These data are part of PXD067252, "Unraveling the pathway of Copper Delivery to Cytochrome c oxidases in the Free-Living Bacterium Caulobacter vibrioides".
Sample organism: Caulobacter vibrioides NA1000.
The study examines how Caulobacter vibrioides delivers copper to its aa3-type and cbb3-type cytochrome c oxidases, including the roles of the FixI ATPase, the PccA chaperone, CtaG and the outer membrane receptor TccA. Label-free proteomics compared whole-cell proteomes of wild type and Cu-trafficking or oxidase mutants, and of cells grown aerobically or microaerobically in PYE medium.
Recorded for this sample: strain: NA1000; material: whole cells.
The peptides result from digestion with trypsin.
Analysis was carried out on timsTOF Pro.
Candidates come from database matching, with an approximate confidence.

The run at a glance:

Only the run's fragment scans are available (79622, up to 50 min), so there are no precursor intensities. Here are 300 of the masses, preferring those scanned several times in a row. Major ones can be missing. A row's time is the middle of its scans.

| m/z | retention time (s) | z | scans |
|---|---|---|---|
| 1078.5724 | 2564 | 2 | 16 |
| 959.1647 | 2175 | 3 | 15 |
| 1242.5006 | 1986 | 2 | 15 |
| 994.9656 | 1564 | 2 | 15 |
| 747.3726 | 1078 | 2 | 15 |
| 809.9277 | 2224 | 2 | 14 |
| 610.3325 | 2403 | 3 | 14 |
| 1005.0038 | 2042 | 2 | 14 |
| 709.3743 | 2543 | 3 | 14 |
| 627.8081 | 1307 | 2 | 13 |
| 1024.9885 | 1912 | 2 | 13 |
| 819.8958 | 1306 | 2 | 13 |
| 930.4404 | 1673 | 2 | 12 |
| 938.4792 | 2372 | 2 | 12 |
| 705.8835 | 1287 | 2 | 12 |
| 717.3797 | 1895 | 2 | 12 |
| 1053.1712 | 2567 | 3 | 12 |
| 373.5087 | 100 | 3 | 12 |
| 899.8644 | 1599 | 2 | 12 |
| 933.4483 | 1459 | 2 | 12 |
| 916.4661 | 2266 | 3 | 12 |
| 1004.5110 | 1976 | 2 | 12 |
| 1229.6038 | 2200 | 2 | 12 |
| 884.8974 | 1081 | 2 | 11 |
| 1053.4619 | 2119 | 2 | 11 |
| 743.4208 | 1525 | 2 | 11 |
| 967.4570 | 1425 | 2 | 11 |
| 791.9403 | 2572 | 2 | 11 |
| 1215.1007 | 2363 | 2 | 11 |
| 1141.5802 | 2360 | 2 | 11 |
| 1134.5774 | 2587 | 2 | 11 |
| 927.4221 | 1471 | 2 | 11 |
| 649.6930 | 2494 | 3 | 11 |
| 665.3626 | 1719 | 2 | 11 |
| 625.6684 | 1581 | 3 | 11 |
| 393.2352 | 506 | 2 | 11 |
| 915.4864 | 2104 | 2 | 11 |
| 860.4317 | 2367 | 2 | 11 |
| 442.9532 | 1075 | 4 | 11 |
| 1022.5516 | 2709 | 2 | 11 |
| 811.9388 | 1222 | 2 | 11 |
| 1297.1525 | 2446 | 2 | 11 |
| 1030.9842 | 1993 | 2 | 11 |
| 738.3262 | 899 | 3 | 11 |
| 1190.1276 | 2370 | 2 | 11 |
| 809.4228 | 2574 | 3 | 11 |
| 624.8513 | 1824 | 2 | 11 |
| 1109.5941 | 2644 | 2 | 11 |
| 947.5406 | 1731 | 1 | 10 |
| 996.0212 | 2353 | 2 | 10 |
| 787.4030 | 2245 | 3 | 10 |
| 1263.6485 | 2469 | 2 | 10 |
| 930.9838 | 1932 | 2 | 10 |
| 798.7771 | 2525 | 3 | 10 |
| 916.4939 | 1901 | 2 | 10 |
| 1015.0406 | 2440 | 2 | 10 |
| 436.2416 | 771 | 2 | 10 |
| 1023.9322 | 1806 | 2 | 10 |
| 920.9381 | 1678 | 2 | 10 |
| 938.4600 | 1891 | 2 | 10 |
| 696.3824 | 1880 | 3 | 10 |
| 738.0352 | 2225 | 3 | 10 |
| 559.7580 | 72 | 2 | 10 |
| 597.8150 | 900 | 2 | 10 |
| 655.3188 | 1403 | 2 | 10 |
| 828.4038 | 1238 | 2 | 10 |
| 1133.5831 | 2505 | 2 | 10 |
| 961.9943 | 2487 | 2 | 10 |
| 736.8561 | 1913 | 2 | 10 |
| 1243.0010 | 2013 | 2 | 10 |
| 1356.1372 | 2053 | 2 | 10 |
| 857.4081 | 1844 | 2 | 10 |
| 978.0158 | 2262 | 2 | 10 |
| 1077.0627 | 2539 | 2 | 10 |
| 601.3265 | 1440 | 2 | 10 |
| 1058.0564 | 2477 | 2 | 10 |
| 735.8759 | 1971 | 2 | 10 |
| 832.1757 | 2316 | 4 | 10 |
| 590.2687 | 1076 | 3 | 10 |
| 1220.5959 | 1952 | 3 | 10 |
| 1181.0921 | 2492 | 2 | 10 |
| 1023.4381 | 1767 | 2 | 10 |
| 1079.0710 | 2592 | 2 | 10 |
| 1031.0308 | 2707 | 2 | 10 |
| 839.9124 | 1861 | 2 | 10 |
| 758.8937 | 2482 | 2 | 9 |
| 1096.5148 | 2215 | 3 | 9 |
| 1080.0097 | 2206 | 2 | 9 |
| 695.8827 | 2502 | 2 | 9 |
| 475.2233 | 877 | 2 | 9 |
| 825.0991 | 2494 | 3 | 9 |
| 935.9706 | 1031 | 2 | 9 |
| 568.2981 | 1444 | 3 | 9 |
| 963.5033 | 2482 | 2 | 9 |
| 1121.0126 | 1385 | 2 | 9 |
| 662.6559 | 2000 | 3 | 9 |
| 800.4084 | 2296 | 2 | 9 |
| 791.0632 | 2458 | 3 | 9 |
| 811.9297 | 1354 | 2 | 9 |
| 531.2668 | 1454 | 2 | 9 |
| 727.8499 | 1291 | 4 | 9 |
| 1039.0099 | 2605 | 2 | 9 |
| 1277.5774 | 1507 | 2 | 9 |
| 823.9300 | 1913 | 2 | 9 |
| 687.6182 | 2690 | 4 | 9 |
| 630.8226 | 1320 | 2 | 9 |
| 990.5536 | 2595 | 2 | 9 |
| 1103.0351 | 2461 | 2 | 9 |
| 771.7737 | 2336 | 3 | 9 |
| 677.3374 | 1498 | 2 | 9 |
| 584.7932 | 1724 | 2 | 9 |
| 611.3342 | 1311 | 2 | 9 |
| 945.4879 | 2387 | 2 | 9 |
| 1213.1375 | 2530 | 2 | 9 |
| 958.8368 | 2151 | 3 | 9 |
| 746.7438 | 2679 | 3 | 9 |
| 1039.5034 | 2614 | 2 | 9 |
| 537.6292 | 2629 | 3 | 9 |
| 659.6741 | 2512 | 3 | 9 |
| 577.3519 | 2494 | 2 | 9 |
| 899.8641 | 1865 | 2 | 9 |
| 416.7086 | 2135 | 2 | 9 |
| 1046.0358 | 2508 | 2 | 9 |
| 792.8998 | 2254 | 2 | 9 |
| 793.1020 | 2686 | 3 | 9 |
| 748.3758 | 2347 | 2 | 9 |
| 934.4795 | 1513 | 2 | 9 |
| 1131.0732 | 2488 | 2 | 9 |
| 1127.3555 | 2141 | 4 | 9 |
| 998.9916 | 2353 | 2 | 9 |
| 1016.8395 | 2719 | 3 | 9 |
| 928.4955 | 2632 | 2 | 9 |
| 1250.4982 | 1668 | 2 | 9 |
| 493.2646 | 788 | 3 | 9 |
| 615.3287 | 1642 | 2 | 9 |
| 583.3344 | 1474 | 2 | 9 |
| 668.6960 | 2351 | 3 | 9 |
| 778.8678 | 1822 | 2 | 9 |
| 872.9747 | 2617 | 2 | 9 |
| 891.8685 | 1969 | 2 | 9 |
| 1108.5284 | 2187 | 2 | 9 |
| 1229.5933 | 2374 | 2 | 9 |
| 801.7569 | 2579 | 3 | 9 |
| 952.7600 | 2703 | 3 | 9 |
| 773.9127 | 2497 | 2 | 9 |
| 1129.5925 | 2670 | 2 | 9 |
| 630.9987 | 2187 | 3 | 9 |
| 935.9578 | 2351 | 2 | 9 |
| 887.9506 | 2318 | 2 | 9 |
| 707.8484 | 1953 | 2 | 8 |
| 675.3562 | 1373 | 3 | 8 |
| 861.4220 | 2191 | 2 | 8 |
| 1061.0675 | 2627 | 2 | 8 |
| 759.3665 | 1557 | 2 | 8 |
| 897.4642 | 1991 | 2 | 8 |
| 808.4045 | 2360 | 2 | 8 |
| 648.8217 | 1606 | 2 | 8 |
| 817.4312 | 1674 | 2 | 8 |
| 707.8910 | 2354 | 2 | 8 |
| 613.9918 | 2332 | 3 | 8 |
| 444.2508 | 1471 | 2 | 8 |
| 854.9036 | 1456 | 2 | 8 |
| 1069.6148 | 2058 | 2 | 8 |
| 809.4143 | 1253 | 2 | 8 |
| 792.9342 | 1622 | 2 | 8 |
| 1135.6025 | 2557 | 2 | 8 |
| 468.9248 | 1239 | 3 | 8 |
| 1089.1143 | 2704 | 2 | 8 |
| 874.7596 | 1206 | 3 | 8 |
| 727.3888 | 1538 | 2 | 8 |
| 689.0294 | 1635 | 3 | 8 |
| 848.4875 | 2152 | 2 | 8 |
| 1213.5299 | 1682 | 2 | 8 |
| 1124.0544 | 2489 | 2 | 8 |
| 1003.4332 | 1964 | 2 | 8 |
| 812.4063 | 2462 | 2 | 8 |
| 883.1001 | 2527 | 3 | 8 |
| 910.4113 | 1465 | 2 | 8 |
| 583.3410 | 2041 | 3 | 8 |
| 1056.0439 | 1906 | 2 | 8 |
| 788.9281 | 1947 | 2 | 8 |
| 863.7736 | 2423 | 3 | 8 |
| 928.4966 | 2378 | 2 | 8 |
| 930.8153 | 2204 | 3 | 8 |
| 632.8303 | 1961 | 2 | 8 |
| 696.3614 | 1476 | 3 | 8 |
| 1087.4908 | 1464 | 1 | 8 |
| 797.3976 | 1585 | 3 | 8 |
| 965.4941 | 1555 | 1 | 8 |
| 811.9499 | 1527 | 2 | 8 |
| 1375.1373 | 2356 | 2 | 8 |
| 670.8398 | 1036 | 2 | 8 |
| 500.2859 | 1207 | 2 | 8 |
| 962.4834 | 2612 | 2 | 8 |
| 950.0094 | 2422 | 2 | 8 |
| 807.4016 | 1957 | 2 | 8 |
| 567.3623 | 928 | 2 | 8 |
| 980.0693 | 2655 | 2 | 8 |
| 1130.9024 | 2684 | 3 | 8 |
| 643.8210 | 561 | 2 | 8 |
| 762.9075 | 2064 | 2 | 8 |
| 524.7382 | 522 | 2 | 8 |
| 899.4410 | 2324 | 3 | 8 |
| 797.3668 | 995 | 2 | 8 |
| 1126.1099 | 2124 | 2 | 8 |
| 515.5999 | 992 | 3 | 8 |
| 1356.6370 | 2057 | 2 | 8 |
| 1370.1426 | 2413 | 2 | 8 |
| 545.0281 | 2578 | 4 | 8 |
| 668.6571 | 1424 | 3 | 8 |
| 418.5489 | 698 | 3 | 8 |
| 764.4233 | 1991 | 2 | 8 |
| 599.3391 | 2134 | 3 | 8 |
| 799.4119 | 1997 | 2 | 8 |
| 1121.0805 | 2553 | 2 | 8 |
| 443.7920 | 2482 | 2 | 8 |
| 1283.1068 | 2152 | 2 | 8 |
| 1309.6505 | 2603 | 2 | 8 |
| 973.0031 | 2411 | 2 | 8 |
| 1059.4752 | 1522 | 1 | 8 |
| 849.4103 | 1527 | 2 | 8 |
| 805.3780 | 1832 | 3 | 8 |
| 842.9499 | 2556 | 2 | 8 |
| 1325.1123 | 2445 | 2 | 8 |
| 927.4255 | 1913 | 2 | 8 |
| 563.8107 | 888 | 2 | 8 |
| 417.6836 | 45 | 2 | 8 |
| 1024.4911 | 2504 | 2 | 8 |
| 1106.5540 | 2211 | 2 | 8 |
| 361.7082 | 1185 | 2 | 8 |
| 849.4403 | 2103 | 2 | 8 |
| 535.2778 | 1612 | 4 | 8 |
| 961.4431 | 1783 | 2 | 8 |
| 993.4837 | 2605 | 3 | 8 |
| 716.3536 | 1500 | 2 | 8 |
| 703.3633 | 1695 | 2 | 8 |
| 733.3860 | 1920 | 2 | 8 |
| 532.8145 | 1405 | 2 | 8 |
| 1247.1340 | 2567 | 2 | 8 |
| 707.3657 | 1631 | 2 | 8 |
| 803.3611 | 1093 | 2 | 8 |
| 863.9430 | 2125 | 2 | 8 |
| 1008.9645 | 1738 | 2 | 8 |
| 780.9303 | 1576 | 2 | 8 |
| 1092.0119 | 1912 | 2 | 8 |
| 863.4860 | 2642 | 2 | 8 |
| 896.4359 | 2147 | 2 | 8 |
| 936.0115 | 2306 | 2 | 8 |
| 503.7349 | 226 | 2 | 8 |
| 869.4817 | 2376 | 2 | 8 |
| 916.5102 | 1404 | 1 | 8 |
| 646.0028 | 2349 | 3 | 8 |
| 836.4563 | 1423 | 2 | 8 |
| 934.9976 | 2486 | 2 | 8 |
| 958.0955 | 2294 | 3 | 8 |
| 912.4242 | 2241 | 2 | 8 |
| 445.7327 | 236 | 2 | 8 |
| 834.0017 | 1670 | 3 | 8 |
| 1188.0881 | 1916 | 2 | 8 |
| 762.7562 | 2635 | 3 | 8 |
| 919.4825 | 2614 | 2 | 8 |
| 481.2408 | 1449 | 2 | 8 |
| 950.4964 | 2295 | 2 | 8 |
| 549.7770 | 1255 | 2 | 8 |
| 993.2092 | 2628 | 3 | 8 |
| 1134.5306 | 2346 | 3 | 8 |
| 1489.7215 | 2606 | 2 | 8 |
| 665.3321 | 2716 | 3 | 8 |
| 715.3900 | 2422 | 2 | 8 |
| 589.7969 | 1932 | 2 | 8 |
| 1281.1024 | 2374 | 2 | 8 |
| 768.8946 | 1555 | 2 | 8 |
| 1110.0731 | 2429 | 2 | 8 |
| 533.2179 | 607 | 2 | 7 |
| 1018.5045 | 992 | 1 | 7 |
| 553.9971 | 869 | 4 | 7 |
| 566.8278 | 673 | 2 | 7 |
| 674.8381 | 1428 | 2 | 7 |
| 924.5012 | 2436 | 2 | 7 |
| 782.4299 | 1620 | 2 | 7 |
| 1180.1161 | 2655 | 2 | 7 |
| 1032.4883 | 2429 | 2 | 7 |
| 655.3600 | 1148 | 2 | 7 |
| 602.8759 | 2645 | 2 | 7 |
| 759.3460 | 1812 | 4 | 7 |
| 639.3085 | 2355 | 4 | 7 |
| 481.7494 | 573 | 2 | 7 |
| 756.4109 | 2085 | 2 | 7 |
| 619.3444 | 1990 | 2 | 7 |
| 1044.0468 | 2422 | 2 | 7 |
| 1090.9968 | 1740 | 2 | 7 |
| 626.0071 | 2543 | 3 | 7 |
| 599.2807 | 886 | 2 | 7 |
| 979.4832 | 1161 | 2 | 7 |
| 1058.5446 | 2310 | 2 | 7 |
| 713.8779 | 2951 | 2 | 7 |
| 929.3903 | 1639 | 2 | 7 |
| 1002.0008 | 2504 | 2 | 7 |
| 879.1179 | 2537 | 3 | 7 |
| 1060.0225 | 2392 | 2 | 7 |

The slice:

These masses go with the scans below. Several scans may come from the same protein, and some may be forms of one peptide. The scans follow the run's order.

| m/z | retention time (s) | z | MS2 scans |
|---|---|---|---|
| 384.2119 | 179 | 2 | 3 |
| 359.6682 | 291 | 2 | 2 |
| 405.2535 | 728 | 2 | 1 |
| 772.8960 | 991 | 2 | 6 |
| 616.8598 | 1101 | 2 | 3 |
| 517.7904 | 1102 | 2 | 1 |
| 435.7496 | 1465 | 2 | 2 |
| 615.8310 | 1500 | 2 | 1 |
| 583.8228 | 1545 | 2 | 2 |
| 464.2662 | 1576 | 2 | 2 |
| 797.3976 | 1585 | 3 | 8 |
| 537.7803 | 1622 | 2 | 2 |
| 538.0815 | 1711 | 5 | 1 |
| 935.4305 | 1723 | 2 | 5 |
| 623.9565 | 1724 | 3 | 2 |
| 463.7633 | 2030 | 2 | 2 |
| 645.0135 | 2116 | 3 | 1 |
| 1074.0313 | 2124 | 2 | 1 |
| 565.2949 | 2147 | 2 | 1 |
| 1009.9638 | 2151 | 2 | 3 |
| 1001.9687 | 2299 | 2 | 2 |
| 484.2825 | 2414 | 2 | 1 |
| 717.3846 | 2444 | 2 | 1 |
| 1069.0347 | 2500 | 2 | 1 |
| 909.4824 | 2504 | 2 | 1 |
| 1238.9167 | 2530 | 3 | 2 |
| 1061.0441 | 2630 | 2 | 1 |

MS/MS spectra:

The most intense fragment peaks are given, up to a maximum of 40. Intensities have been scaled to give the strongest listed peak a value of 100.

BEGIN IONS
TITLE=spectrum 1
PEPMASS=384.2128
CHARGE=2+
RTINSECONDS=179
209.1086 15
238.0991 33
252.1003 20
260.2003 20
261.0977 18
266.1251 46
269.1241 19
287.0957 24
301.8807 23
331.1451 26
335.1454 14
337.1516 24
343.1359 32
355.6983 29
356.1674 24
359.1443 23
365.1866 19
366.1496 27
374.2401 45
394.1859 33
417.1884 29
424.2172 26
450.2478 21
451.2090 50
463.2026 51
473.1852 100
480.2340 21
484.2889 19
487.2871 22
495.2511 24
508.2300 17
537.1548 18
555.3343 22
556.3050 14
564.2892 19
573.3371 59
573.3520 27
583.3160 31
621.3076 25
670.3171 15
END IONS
Fragment ions: 260.2003 (y2 +LK), 374.2401 (y3 +N), 573.3371 (y5 +AQ), 355.6983 (y6^2 +H), 266.1251 (b3 +GHA), 394.1859 (b4 +Q), 508.2300 (b5 +N), 621.3076 (b6 +L), 484.2889 (y4-18), 556.3050 (y5-17), 480.2340 (a5), 451.2090 (int(HAQN))
Likeliest peptide: GHAQNLK (99%)
Source protein: Quinone oxidoreductase (CCNA_00095, A0A0H3C4H1)

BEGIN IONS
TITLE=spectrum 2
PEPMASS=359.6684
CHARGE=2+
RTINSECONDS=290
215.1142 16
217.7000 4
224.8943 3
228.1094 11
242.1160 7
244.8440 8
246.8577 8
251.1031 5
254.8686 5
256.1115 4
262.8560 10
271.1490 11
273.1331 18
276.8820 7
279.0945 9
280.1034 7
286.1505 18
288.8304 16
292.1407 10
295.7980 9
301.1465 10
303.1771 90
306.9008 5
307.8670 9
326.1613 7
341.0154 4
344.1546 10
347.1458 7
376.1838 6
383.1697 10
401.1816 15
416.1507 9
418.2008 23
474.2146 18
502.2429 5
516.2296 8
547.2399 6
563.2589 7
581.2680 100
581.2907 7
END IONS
Fragment ions: none
Likeliest peptide: no confident match

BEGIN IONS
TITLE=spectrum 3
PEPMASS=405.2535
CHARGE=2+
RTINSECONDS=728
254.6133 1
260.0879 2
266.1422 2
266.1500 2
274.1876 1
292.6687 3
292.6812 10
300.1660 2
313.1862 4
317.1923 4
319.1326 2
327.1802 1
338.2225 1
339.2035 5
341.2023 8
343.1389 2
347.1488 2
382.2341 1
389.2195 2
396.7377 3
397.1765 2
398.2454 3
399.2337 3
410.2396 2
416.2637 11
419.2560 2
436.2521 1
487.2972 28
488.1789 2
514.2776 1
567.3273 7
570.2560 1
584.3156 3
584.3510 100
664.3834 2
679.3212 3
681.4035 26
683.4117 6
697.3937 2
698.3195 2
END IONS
Fragment ions: 317.1923 (y3 +AAR), 416.2637 (y4 +V), 487.2972 (y5 +A), 584.3510 (y6 +P), 292.6812 (y6^2), 681.4035 (y7 +P), 341.2023 (y7^2), 300.1660 (y3-17), 399.2337 (y4-17), 567.3273 (y6-17), 664.3834 (y7-17), 396.7377 (prec-17^2), 266.1500 (int(PPA)), 313.1862 (int(AVAA)), 339.2035 (int(PAVA)), 410.2396 (int(PAVAA)), 436.2521 (int(PPAVA))
Likeliest peptide: KPPAVAAR (99%)
Source protein: 23S rRNA methyltransferase (CCNA_02399, A0A0H3C8Z3)

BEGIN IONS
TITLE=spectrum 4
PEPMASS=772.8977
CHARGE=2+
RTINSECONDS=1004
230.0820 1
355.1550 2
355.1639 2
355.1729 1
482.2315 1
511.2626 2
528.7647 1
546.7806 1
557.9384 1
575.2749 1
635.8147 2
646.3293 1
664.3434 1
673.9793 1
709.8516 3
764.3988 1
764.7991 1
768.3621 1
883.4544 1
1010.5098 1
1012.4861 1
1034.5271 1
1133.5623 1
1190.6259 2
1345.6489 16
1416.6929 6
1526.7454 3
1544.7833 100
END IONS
Fragment ions: 355.1729 (y4), 511.2626 (y6 +GV), 768.3621 (y8 +QE), 1345.6489 (y13), 1416.6929 (y14 +A), 664.3434 (b6), 1034.5271 (b9 +IQE), 1190.6259 (b11 +GV), 646.3293 (b6-18), 1544.7833 (prec)
Likeliest peptide: KAPTHEIQEGVAAGH (99%)
Source protein: Transporter, major facilitator superfamily (CCNA_01159, A0A0H3C7F8)

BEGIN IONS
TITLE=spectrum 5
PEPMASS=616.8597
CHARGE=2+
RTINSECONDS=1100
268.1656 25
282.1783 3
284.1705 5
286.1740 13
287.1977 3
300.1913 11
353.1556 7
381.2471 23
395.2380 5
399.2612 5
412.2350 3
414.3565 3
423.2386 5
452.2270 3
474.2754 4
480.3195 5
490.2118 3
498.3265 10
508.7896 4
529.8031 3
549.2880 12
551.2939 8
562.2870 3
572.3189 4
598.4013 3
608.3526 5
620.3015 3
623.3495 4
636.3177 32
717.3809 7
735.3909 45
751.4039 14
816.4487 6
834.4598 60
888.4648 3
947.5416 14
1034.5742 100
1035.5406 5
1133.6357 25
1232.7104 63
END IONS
Fragment ions: 284.1705 (y2 +HK), 412.2350 (y3 +Q), 549.2880 (y4 +H), 636.3177 (y5 +S), 735.3909 (y6 +V), 834.4598 (y7 +V), 947.5416 (y8 +I), 474.2754 (y8^2), 1034.5742 (y9 +S), 1133.6357 (y10 +V), 286.1740 (b3 +VVS), 399.2612 (b4 +I), 498.3265 (b5 +V), 717.3809 (y6-18), 816.4487 (y7-18), 508.7896 (y9-18^2), 268.1656 (b3-18), 381.2471 (b4-18), 480.3195 (b5-18), 608.3526 (prec-17^2), 1232.7104 (prec), 300.1913 (int(VSI)), 353.1556 (int(SHQ)), 452.2270 (int(VSHQ)), 490.2118 (int(SHQH))
Likeliest peptide: VVSIVVSHQHK (99%)
Source protein: Methionine adenosyltransferase (metK, A0A0H3C5U2)

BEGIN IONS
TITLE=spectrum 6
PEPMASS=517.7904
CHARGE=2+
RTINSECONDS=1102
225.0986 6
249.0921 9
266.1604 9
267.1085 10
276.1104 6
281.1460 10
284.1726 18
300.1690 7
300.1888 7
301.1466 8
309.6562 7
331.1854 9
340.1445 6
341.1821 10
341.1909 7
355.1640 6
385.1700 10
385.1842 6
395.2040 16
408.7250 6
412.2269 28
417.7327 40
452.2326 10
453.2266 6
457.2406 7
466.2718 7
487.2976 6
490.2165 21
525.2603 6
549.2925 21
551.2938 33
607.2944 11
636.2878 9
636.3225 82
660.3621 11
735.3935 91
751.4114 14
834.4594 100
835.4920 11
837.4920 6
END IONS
Fragment ions: none
Likeliest peptide: unidentified

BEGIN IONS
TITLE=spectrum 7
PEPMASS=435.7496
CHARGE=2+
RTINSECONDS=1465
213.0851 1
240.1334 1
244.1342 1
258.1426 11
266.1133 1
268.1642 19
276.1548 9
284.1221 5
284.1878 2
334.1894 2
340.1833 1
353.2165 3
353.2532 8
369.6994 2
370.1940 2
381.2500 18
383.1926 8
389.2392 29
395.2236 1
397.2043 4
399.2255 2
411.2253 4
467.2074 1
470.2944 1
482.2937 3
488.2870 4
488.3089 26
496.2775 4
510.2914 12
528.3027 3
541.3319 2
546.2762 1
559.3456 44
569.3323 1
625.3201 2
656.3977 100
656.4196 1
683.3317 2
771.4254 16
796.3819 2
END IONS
Fragment ions: 276.1548 (y2 +EK), 389.2392 (y3 +L), 488.3089 (y4 +V), 559.3456 (y5 +A), 656.3977 (y6 +P), 771.4254 (y7 +D), 383.1926 (b4), 258.1426 (y2-18), 470.2944 (y4-18), 541.3319 (y5-18), 213.0851 (int(DP)), 268.1642 (int(PAV)), 284.1221 (int(DPA)), 381.2500 (int(PAVL)), 510.2914 (int(PAVLE))
Likeliest peptide: VDPAVLEK (99%)
Source protein: Methionine adenosyltransferase (metK, A0A0H3C5U2)

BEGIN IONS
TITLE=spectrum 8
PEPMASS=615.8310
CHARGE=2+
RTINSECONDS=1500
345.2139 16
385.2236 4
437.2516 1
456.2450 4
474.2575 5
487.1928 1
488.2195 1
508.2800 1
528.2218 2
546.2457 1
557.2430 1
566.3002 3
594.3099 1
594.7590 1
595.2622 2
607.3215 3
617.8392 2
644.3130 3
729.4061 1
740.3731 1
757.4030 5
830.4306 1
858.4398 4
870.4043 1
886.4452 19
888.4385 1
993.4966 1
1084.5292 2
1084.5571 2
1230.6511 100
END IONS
Fragment ions: 345.2139 (y3 +PTK), 474.2575 (y4 +E), 385.2236 (b3 +RLD), 644.3130 (b5 +C[+57.0215]V), 757.4030 (b6 +L), 886.4452 (b7 +E), 1084.5571 (b9 +PT), 456.2450 (y4-18), 528.2218 (b4-17), 740.3731 (b6-17), 729.4061 (a6), 607.3215 (prec-17^2), 1230.6511 (prec), 488.2195 (int(LDC[+57.0215]V))
Likeliest peptide: RLDC[+57.0215]VLEPTK (99%)
Source protein: site-specific DNA-methyltransferase (adenine-specific) (CCNA_00656, A0A0H3C6A9)

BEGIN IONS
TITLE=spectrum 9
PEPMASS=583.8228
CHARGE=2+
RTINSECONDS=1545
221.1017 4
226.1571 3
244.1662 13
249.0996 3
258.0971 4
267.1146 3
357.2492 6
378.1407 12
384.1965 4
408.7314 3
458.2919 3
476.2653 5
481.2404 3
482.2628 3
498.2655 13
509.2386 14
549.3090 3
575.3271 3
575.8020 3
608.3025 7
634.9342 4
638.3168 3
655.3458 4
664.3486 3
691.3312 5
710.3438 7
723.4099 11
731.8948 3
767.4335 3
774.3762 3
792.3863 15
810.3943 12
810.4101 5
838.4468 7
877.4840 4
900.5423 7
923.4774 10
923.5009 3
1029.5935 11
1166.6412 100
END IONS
Fragment ions: none
Likeliest peptide: no confident match

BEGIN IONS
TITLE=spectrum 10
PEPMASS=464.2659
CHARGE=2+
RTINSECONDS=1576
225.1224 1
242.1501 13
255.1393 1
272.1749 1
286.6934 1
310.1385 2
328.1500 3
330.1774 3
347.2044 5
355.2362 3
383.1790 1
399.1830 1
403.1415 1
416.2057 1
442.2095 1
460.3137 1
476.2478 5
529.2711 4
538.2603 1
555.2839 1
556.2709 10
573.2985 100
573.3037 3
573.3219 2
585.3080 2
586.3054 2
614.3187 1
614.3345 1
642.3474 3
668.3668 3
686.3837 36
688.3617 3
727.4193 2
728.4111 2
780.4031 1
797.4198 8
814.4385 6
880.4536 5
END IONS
Fragment ions: 347.2044 (y3 +ATR), 476.2478 (y4 +E), 573.2985 (y5 +P), 686.3837 (y6 +I), 814.4385 (y7 +Q), 242.1501 (b2 +LQ), 355.2362 (b3 +I), 330.1774 (y3-17), 555.2839 (y5-18), 556.2709 (y5-17), 668.3668 (y6-18), 797.4198 (y7-17), 225.1224 (b2-17)
Likeliest peptide: LQIPEATR (45%); LQIPETAR (45%)
More than one peptide fits the precursor and some of the fragments.

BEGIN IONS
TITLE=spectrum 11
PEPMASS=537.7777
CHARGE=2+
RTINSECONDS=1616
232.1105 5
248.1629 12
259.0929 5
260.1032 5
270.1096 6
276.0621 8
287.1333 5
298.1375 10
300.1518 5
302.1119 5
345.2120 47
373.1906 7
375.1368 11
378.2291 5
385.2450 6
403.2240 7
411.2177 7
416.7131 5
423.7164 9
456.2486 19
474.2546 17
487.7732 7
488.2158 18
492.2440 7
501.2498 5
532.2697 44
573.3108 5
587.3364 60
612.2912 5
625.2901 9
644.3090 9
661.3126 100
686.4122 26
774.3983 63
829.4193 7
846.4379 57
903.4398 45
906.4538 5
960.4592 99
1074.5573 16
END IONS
Against scan 8, the neutral mass is about 156.11 Da lighter. The peaks in common include scan 8's y3 and y4. Moved by the same mass: that scan's b5 to 488.2158 (b4 here).
Fragment ions: 248.1629 (y2 +TK), 345.2120 (y3 +P), 474.2546 (y4 +E), 587.3364 (y5 +L), 686.4122 (y6 +V), 846.4379 (y7 +C[+57.0215]), 423.7164 (y7^2), 488.2158 (b4), 456.2486 (y4-18), 829.4193 (y7-17), 373.1906 (int(C[+57.0215]VL))
Likeliest peptide: LDC[+57.0215]VLEPTK (99%)
Source protein: site-specific DNA-methyltransferase (adenine-specific) (CCNA_00656, A0A0H3C6A9)
Likely also present: LGELEEVER (2+, m/z 537.28): 300.1518 (b3), 532.2697 (y4), 661.3126 (y5), 774.3983 (y6), 903.4398 (y7), 960.4592 (y8)

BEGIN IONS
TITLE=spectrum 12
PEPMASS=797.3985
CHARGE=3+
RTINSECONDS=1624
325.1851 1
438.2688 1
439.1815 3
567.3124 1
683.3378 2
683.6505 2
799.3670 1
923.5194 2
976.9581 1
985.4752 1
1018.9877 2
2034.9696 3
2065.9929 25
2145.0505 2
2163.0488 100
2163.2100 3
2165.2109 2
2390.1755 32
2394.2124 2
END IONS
Fragment ions: none
Likeliest peptide: no confident match

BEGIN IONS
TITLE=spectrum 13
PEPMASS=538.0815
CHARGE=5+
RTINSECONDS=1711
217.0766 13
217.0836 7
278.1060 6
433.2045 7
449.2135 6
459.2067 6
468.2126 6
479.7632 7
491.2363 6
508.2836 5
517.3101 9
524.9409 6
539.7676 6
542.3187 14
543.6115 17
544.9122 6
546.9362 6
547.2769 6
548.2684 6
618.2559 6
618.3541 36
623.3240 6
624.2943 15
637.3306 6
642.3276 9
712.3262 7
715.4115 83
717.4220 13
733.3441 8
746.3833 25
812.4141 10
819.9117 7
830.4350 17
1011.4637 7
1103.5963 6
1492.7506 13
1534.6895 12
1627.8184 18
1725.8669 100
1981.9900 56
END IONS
Fragment ions: 517.3101 (y4), 618.3541 (y5 +T), 715.4115 (y6 +P), 830.4350 (y7 +D), 508.2836 (y9^2 +GK), 746.3833 (y15^2), 543.6115 (y16^3 +H), 1725.8669 (y17 +P), 623.3240 (y19^3 +AA), 642.3276 (y20^3 +G), 1981.9900 (y21 +G), 542.3187 (b5), 217.0836 (int(DT))
Likeliest peptide: IIVDTYGGAAPHGGGAFSGKDPTKVDR (99%)
Source protein: Methionine adenosyltransferase (metK, A0A0H3C5U2)

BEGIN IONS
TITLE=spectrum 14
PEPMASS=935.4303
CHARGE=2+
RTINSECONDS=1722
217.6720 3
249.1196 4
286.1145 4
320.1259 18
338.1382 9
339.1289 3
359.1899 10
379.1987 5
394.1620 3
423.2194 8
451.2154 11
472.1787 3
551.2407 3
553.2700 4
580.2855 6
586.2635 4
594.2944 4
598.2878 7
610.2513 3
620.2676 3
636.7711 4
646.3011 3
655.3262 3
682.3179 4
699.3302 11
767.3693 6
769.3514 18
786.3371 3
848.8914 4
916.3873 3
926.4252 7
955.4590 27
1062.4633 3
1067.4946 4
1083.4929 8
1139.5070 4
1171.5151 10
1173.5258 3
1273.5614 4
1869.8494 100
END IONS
Fragment ions: 359.1899 (y3 +PDK), 553.2700 (y5 +GH), 682.3179 (y6 +E), 769.3514 (y7 +S), 955.4590 (y9 +SV), 1171.5151 (y11 +SE), 586.2635 (y11^2), 338.1382 (b3 +SSY), 451.2154 (b4 +I), 598.2878 (b5 +F), 699.3302 (b6 +T), 320.1259 (b3-18), 580.2855 (b5-18), 1083.4929 (b10-18), 423.2194 (a4), 926.4252 (prec-18^2), 1869.8494 (prec)
Likeliest peptide: SSYIFTSESVSEGHPDK (99%)
Source protein: Methionine adenosyltransferase (metK, A0A0H3C5U2)

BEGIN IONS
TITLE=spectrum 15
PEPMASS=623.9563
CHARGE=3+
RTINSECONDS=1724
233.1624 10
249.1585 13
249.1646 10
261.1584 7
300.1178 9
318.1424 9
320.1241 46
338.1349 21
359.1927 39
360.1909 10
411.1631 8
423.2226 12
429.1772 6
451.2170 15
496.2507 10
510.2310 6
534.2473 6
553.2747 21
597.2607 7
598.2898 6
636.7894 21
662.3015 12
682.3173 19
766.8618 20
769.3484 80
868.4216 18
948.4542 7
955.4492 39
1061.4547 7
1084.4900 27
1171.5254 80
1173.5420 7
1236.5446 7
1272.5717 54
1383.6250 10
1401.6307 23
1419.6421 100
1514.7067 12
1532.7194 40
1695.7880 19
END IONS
The same neutral mass as scan 14, at another charge and at about the same time. The peaks in common include scan 14's b4, b5, y3, y5, y6, y7, y9 and y11.
Fragment ions: 359.1927 (y3 +PDK), 496.2507 (y4 +H), 553.2747 (y5 +G), 682.3173 (y6 +E), 769.3484 (y7 +S), 868.4216 (y8 +V), 955.4492 (y9 +S), 1084.4900 (y10 +E), 1171.5254 (y11 +S), 1272.5717 (y12 +T), 636.7894 (y12^2), 1419.6421 (y13 +F), 1532.7194 (y14 +I), 766.8618 (y14^2), 1695.7880 (y15 +Y), 338.1349 (b3 +SSY), 451.2170 (b4 +I), 598.2898 (b5 +F), 1401.6307 (y13-18), 1514.7067 (y14-18), 320.1241 (b3-18), 423.2226 (a4), 261.1584 (int(IF)), 411.1631 (int(SEGH))
Likeliest peptide: SSYIFTSESVSEGHPDK (99%)
Source protein: Methionine adenosyltransferase (metK, A0A0H3C5U2)

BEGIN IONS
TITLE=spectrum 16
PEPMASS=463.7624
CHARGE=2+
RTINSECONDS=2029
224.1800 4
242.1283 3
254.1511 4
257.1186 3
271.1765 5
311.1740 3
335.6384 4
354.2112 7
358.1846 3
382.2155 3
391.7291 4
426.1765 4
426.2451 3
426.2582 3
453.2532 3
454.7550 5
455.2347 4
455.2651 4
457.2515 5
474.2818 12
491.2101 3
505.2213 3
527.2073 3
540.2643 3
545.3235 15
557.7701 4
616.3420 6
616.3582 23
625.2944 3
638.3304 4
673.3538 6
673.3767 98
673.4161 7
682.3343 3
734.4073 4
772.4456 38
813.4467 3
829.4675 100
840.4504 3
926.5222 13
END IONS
Fragment ions: none
Likeliest peptide: none found

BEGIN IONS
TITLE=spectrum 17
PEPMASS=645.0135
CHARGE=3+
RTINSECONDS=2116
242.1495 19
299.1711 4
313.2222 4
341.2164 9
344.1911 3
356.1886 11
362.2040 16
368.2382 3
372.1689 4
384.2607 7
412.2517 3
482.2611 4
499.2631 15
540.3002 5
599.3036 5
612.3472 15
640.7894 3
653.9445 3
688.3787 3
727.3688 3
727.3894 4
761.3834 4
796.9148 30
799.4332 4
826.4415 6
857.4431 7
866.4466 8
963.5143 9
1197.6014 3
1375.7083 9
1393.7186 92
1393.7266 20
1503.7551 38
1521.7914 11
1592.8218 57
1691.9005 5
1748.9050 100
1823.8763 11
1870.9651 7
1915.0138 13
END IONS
Fragment ions: 362.2040 (y4), 499.2631 (y5 +H), 612.3472 (y6 +L), 727.3688 (y7 +D), 826.4415 (y8 +V), 963.5143 (y9 +H), 482.2611 (y9^2), 1197.6014 (y11 +SF), 599.3036 (y11^2), 1393.7186 (y13 +PV), 1521.7914 (y14 +Q), 761.3834 (y14^2), 1592.8218 (y15 +A), 796.9148 (y15^2), 1691.9005 (y16 +V), 1748.9050 (y17 +G), 242.1495 (b3 +AIG), 341.2164 (b4 +V), 412.2517 (b5 +A), 344.1911 (y4-18), 1375.7083 (y13-18), 1503.7551 (y14-18), 866.4466 (y17-17^2), 313.2222 (a4), 384.2607 (a5), 299.1711 (int(VAQ)), 372.1689 (int(SFH))
Likeliest peptide: AIGVAQPVSFHVDLHGTGK (99%)
Source protein: Methionine adenosyltransferase (metK, A0A0H3C5U2)

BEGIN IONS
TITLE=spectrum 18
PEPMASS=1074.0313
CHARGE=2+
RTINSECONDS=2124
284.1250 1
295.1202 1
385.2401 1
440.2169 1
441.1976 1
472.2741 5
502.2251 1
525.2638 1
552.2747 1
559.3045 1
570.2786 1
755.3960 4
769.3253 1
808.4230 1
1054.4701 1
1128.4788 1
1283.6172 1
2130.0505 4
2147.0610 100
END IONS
Fragment ions: 472.2741 (y4), 755.3960 (y7 +PAD), 570.2786 (y5-17), 440.2169 (b5-17), 2147.0610 (prec)
Likeliest peptide: NLSAAELAHIEQDPADPVEK (60%)
Source protein: Major facilitator superfamily transporter (CCNA_01576, A0A0H3C8B3), if the peptide is right

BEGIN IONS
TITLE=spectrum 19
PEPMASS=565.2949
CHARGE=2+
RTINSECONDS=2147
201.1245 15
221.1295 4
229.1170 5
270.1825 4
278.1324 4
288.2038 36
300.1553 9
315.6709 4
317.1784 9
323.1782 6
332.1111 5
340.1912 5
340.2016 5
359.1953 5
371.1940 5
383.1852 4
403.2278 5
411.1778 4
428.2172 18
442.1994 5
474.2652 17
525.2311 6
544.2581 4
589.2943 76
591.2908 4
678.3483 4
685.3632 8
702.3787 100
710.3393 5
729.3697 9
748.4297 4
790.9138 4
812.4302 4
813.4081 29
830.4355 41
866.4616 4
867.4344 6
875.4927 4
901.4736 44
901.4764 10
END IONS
Fragment ions: 288.2038 (y2 +LR), 403.2278 (y3 +D), 474.2652 (y4 +A), 589.2943 (y5 +D), 702.3787 (y6 +I), 830.4355 (y7 +Q), 901.4736 (y8 +A), 229.1170 (b2 +DL), 300.1553 (b3 +A), 428.2172 (b4 +Q), 812.4302 (y7-18), 813.4081 (y7-17), 710.3393 (b7-17), 201.1245 (a2)
Likeliest peptide: DLAQIDADLR (99%)
Source protein: site-specific DNA-methyltransferase (adenine-specific) (CCNA_00656, A0A0H3C6A9)

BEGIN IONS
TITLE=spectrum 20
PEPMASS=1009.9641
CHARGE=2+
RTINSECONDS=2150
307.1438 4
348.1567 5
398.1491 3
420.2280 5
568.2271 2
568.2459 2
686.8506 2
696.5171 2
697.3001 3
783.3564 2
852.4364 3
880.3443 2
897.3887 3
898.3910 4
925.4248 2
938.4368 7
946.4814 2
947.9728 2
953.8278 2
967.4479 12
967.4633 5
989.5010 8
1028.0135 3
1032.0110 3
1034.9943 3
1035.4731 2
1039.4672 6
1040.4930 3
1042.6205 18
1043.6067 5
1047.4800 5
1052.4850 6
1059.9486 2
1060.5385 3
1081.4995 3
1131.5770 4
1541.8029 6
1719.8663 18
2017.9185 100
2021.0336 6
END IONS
Fragment ions: 307.1438 (y2 +C[+57.0215]K), 420.2280 (y3 +I), 967.4479 (y8), 1081.4995 (y9 +N), 348.1567 (b3 +LSM[+15.9949]), 568.2459 (b5 +YG), 938.4368 (b8 +QEL), 1052.4850 (b9 +N)
Likeliest peptide: LSM[+15.9949]YGQELNPESYAIC[+57.0215]K (90%)
Source protein: site-specific DNA-methyltransferase (adenine-specific) (CCNA_00656, A0A0H3C6A9)

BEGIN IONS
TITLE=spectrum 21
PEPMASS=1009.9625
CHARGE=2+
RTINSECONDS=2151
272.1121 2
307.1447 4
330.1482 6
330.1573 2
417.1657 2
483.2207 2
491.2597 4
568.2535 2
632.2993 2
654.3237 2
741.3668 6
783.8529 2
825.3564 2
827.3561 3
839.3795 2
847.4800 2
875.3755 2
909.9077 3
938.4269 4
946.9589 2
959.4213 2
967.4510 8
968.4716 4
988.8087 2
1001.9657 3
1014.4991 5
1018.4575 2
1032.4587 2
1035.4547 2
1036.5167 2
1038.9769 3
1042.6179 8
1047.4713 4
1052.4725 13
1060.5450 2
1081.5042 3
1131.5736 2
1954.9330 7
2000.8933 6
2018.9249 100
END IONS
The same precursor as scan 20 and at about the same time. Recurring here: scan 20's b5, b8, b9, y2, y8 and y9.
Fragment ions: 307.1447 (y2 +C[+57.0215]K), 491.2597 (y4 +AI), 654.3237 (y5 +Y), 741.3668 (y6 +S), 967.4510 (y8 +PE), 1081.5042 (y9 +N), 909.9077 (y15^2), 568.2535 (b5), 825.3564 (b7 +QE), 938.4269 (b8 +L), 1052.4725 (b9 +N), 330.1482 (b3-18), 1035.4547 (b9-17), 2018.9249 (prec)
Likeliest peptide: LSM[+15.9949]YGQELNPESYAIC[+57.0215]K (99%)
Source protein: site-specific DNA-methyltransferase (adenine-specific) (CCNA_00656, A0A0H3C6A9)

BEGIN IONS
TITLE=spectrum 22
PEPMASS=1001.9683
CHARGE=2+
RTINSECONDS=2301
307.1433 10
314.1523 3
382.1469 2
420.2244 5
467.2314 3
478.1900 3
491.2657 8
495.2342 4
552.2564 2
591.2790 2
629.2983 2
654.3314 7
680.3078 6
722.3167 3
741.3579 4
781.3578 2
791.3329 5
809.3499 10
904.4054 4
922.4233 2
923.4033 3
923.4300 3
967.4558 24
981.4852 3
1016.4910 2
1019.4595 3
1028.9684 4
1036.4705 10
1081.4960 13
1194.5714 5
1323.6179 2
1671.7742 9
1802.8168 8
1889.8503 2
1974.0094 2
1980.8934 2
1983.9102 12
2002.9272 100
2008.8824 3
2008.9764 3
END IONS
Against scan 21, the neutral mass is about 15.99 Da lighter. Shared peaks include that scan's y2, y4, y5, y6, y8 and y9. Shifted by that mass: that scan's b5 to 552.2564, b7 to 809.3499, b8 to 922.4233, b9 to 1036.4705.
Fragment ions: 307.1433 (y2 +C[+57.0215]K), 420.2244 (y3 +I), 491.2657 (y4 +A), 654.3314 (y5 +Y), 741.3579 (y6 +S), 967.4558 (y8 +PE), 1081.4960 (y9 +N), 1194.5714 (y10 +L), 1323.6179 (y11 +E), 1671.7742 (y14 +YGQ), 1802.8168 (y15 +M), 1889.8503 (y16 +S), 495.2342 (b4), 552.2564 (b5 +G), 680.3078 (b6 +Q), 809.3499 (b7 +E), 922.4233 (b8 +L), 1036.4705 (b9 +N), 314.1523 (b3-18), 791.3329 (b7-18), 904.4054 (b8-18), 1019.4595 (b9-17), 467.2314 (a4), 781.3578 (a7), 2002.9272 (prec), 478.1900 (int(YGQE))
Likeliest peptide: LSMYGQELNPESYAIC[+57.0215]K (99%)
Source protein: site-specific DNA-methyltransferase (adenine-specific) (CCNA_00656, A0A0H3C6A9)

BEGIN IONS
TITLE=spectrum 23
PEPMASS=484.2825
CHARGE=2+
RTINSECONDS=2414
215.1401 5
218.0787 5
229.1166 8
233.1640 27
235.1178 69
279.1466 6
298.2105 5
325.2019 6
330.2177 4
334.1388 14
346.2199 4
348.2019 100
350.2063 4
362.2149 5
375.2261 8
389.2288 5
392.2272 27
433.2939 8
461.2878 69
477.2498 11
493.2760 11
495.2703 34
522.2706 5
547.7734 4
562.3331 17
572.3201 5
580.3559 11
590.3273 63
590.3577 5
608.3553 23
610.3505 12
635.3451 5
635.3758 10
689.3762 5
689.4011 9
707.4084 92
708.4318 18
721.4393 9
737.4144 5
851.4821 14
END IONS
Fragment ions: 610.3505 (y5), 707.4084 (y6 +P), 495.2703 (b4), 608.3553 (b5 +I), 721.4393 (b6 +I), 229.1166 (y2-18), 689.4011 (y6-18), 233.1640 (a2), 330.2177 (a3), 580.3559 (a5), 348.2019 (int(IPH)), 461.2878 (int(IPHI)), 493.2760 (int(HIIE)), 590.3273 (int(PHIIE))
Likeliest peptide: FIPHIIEV (99%)
Source protein: Glutathionylspermidine synthase family (CCNA_02446, A0A0H3CAN6)

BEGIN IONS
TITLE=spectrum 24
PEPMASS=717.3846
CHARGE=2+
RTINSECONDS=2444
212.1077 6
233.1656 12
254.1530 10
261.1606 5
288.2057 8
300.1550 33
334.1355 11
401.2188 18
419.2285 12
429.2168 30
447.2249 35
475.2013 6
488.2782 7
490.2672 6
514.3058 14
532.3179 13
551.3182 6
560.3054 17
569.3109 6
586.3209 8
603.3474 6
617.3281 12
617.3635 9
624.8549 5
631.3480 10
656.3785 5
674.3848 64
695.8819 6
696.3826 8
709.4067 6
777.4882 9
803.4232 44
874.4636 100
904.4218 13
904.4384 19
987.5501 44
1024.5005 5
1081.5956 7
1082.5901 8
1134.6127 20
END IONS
Fragment ions: 288.2057 (y2 +LR), 617.3635 (y5 +ETV), 674.3848 (y6 +G), 803.4232 (y7 +E), 874.4636 (y8 +A), 987.5501 (y9 +I), 1134.6127 (y10 +F), 300.1550 (b3 +EGL), 447.2249 (b4 +F), 560.3054 (b5 +I), 631.3480 (b6 +A), 656.3785 (y6-18), 429.2168 (b4-18), 419.2285 (a4), 532.3179 (a5), 603.3474 (a6), 233.1656 (int(LF-28)), 261.1606 (int(LF))
Likeliest peptide: EGLFIAEGETVLR (99%)
Source protein: 23S rRNA methyltransferase (CCNA_02399, A0A0H3C8Z3)

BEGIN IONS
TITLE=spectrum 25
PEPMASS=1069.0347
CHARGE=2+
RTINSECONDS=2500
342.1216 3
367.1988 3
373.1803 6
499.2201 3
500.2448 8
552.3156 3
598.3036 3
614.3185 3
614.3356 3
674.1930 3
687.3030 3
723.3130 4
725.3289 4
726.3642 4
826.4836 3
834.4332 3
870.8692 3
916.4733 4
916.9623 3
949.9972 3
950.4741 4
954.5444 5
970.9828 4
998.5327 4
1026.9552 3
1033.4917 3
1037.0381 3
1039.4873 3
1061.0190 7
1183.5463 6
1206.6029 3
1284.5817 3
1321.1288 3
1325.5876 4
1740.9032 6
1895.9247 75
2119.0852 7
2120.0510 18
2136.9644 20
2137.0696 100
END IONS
Fragment ions: 367.1988 (y3 +GYK), 1183.5463 (y10), 1895.9247 (y16), 614.3356 (b5), 954.5444 (b8 +QLV), 1037.0381 (prec-64^2), 2137.0696 (prec)
Likeliest peptide: QIPQFQLVNPDM[+15.9949]TLEGYK (60%)
Source protein: Heme A synthase (ctaA, B8H551), if the peptide is right

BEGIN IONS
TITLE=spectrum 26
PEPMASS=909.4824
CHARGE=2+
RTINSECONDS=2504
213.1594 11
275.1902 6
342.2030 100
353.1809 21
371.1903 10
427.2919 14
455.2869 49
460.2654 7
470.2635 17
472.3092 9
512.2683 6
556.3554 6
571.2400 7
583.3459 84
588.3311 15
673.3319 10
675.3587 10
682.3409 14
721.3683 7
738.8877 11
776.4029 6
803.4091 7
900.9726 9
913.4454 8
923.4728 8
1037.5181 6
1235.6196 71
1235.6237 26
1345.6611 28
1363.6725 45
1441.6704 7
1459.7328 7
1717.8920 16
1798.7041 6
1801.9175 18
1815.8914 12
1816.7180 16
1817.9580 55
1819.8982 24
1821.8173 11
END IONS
Fragment ions: 460.2654 (y3 +WVR), 588.3311 (y4 +Q), 675.3587 (y5 +S), 776.4029 (y6 +T), 923.4728 (y7 +F), 1037.5181 (y8 +N), 1235.6196 (y10 +PT), 1363.6725 (y11 +Q), 682.3409 (y11^2), 738.8877 (y12^2 +I), 803.4091 (y13^2 +E), 213.1594 (b2 +VI), 342.2030 (b3 +E), 455.2869 (b4 +I), 583.3459 (b5 +Q), 1345.6611 (y11-18), 673.3319 (y11-18^2), 1459.7328 (y12-17), 427.2919 (a4), 900.9726 (prec-17^2), 1817.9580 (prec), 353.1809 (int(EIQ-18)), 371.1903 (int(EIQ))
Likeliest peptide: VIEIQPTNFTSQWVR (99%)
Source protein: Capsular polysaccharide biosynthesis protein (CCNA_01924, A0A0H3C935)

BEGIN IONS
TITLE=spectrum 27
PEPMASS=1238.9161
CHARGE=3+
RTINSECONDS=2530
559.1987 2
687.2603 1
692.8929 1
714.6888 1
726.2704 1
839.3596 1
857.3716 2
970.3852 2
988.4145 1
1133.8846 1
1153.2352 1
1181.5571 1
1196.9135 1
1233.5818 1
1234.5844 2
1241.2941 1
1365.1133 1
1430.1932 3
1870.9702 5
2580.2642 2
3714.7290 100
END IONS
Fragment ions: 692.8929 (y12^2), 1870.9702 (y16), 2580.2642 (y23), 1133.8846 (y31^3), 559.1987 (b6), 687.2603 (b7 +Q), 857.3716 (b9 +GI), 988.4145 (b10 +M), 726.2704 (b8-18), 839.3596 (b9-18), 970.3852 (b10-18), 3714.7290 (prec)
Likeliest peptide: EEGAGDQGIMFGYASTETPELM[+15.9949]PATLQYSHNILK (60%)
Source protein: Methionine adenosyltransferase (metK, A0A0H3C5U2), if the peptide is right

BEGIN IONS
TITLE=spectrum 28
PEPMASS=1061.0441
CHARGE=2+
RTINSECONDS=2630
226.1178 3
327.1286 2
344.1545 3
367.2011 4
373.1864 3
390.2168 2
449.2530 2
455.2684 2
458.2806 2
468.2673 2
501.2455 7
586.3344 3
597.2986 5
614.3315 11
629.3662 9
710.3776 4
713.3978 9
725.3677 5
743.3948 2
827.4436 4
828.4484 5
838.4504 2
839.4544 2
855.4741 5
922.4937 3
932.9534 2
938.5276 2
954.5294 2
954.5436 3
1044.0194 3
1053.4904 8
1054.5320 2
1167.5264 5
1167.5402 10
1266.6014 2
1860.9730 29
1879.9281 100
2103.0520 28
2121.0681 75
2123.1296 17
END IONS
Fragment ions: 367.2011 (y3 +GYK), 710.3776 (y6 +TLE), 1053.4904 (y9 +PDM), 1167.5402 (y10 +N), 1266.6014 (y11 +V), 1879.9281 (y16), 614.3315 (b5), 855.4741 (b7 +QL), 954.5436 (b8 +V), 449.2530 (b4-18), 597.2986 (b5-17), 725.3677 (b6-17), 838.4504 (b7-17), 586.3344 (a5), 2121.0681 (prec), 226.1178 (int(PQ)), 327.1286 (int(NPD)), 373.1864 (int(PQF)), 501.2455 (int(PQFQ)), 713.3978 (int(PQFQLV)), 839.4544 (b7-17+i)
Likeliest peptide: QIPQFQLVNPDMTLEGYK (90%)
Source protein: Heme A synthase (ctaA, B8H551)

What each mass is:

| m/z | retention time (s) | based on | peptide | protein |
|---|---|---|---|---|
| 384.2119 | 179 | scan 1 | GHAQNLK | Quinone oxidoreductase (A0A0H3C4H1) |
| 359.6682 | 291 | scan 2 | unassigned | - |
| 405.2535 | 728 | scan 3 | KPPAVAAR | 23S rRNA methyltransferase (A0A0H3C8Z3) |
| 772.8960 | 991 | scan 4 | KAPTHEIQEGVAAGH | Transporter, major facilitator superfamily (A0A0H3C7F8) |
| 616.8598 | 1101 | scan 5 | VVSIVVSHQHK | metK |
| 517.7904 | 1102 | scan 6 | unassigned | - |
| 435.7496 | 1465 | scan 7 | VDPAVLEK | metK |
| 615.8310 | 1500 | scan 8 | RLDC[+57.0215]VLEPTK | site-specific DNA-methyltransferase (adenine-specific) (A0A0H3C6A9) |
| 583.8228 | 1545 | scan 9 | unassigned | - |
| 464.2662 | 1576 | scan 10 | LQIPEATR (only a guess) | - |
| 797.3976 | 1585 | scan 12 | unassigned | - |
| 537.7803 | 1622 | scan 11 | LDC[+57.0215]VLEPTK | site-specific DNA-methyltransferase (adenine-specific) (A0A0H3C6A9) |
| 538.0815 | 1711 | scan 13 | IIVDTYGGAAPHGGGAFSGKDPTKVDR | metK |
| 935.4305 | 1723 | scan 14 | SSYIFTSESVSEGHPDK | metK |
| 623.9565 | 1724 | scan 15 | SSYIFTSESVSEGHPDK | metK |
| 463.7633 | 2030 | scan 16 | unassigned | - |
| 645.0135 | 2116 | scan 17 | AIGVAQPVSFHVDLHGTGK | metK |
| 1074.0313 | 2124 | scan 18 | NLSAAELAHIEQDPADPVEK (uncertain) | Major facilitator superfamily transporter (A0A0H3C8B3), if the peptide is right |
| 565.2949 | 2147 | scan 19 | DLAQIDADLR | site-specific DNA-methyltransferase (adenine-specific) (A0A0H3C6A9) |
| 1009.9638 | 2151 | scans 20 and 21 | LSM[+15.9949]YGQELNPESYAIC[+57.0215]K | site-specific DNA-methyltransferase (adenine-specific) (A0A0H3C6A9) |
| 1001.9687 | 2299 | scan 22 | LSMYGQELNPESYAIC[+57.0215]K | site-specific DNA-methyltransferase (adenine-specific) (A0A0H3C6A9) |
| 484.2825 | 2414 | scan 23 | FIPHIIEV | Glutathionylspermidine synthase family (A0A0H3CAN6) |
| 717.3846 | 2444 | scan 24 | EGLFIAEGETVLR | 23S rRNA methyltransferase (A0A0H3C8Z3) |
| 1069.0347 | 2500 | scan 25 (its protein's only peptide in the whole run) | QIPQFQLVNPDM[+15.9949]TLEGYK (uncertain) | ctaA, if the peptide is right (rests on one peptide) |
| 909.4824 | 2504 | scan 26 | VIEIQPTNFTSQWVR | Capsular polysaccharide biosynthesis protein (A0A0H3C935) |
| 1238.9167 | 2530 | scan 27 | EEGAGDQGIMFGYASTETPELM[+15.9949]PATLQYSHNILK (uncertain) | metK, if the peptide is right |
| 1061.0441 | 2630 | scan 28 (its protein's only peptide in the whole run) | QIPQFQLVNPDMTLEGYK | ctaA (rests on one peptide) |

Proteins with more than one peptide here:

- Scans 3 and 24: 2 peptides of 23S rRNA methyltransferase (CCNA_02399, A0A0H3C8Z3). These scans cover residues 30-42 and 104-111 of its 268 residues.
- Scans 5, 7, 13, 14, 15 and 17: 5 peptides of Methionine adenosyltransferase (metK, A0A0H3C5U2). These scans cover residues 4-20, 197-207, 267-293 and 322-348 of its 407 residues. Scan 27 may belong here too.
- Scans 8, 11, 19, 20, 21 and 22: 4 peptides of site-specific DNA-methyltransferase (adenine-specific) (CCNA_00656, A0A0H3C6A9). These scans cover residues 38-47, 233-249 and 587-596 of its 611 residues.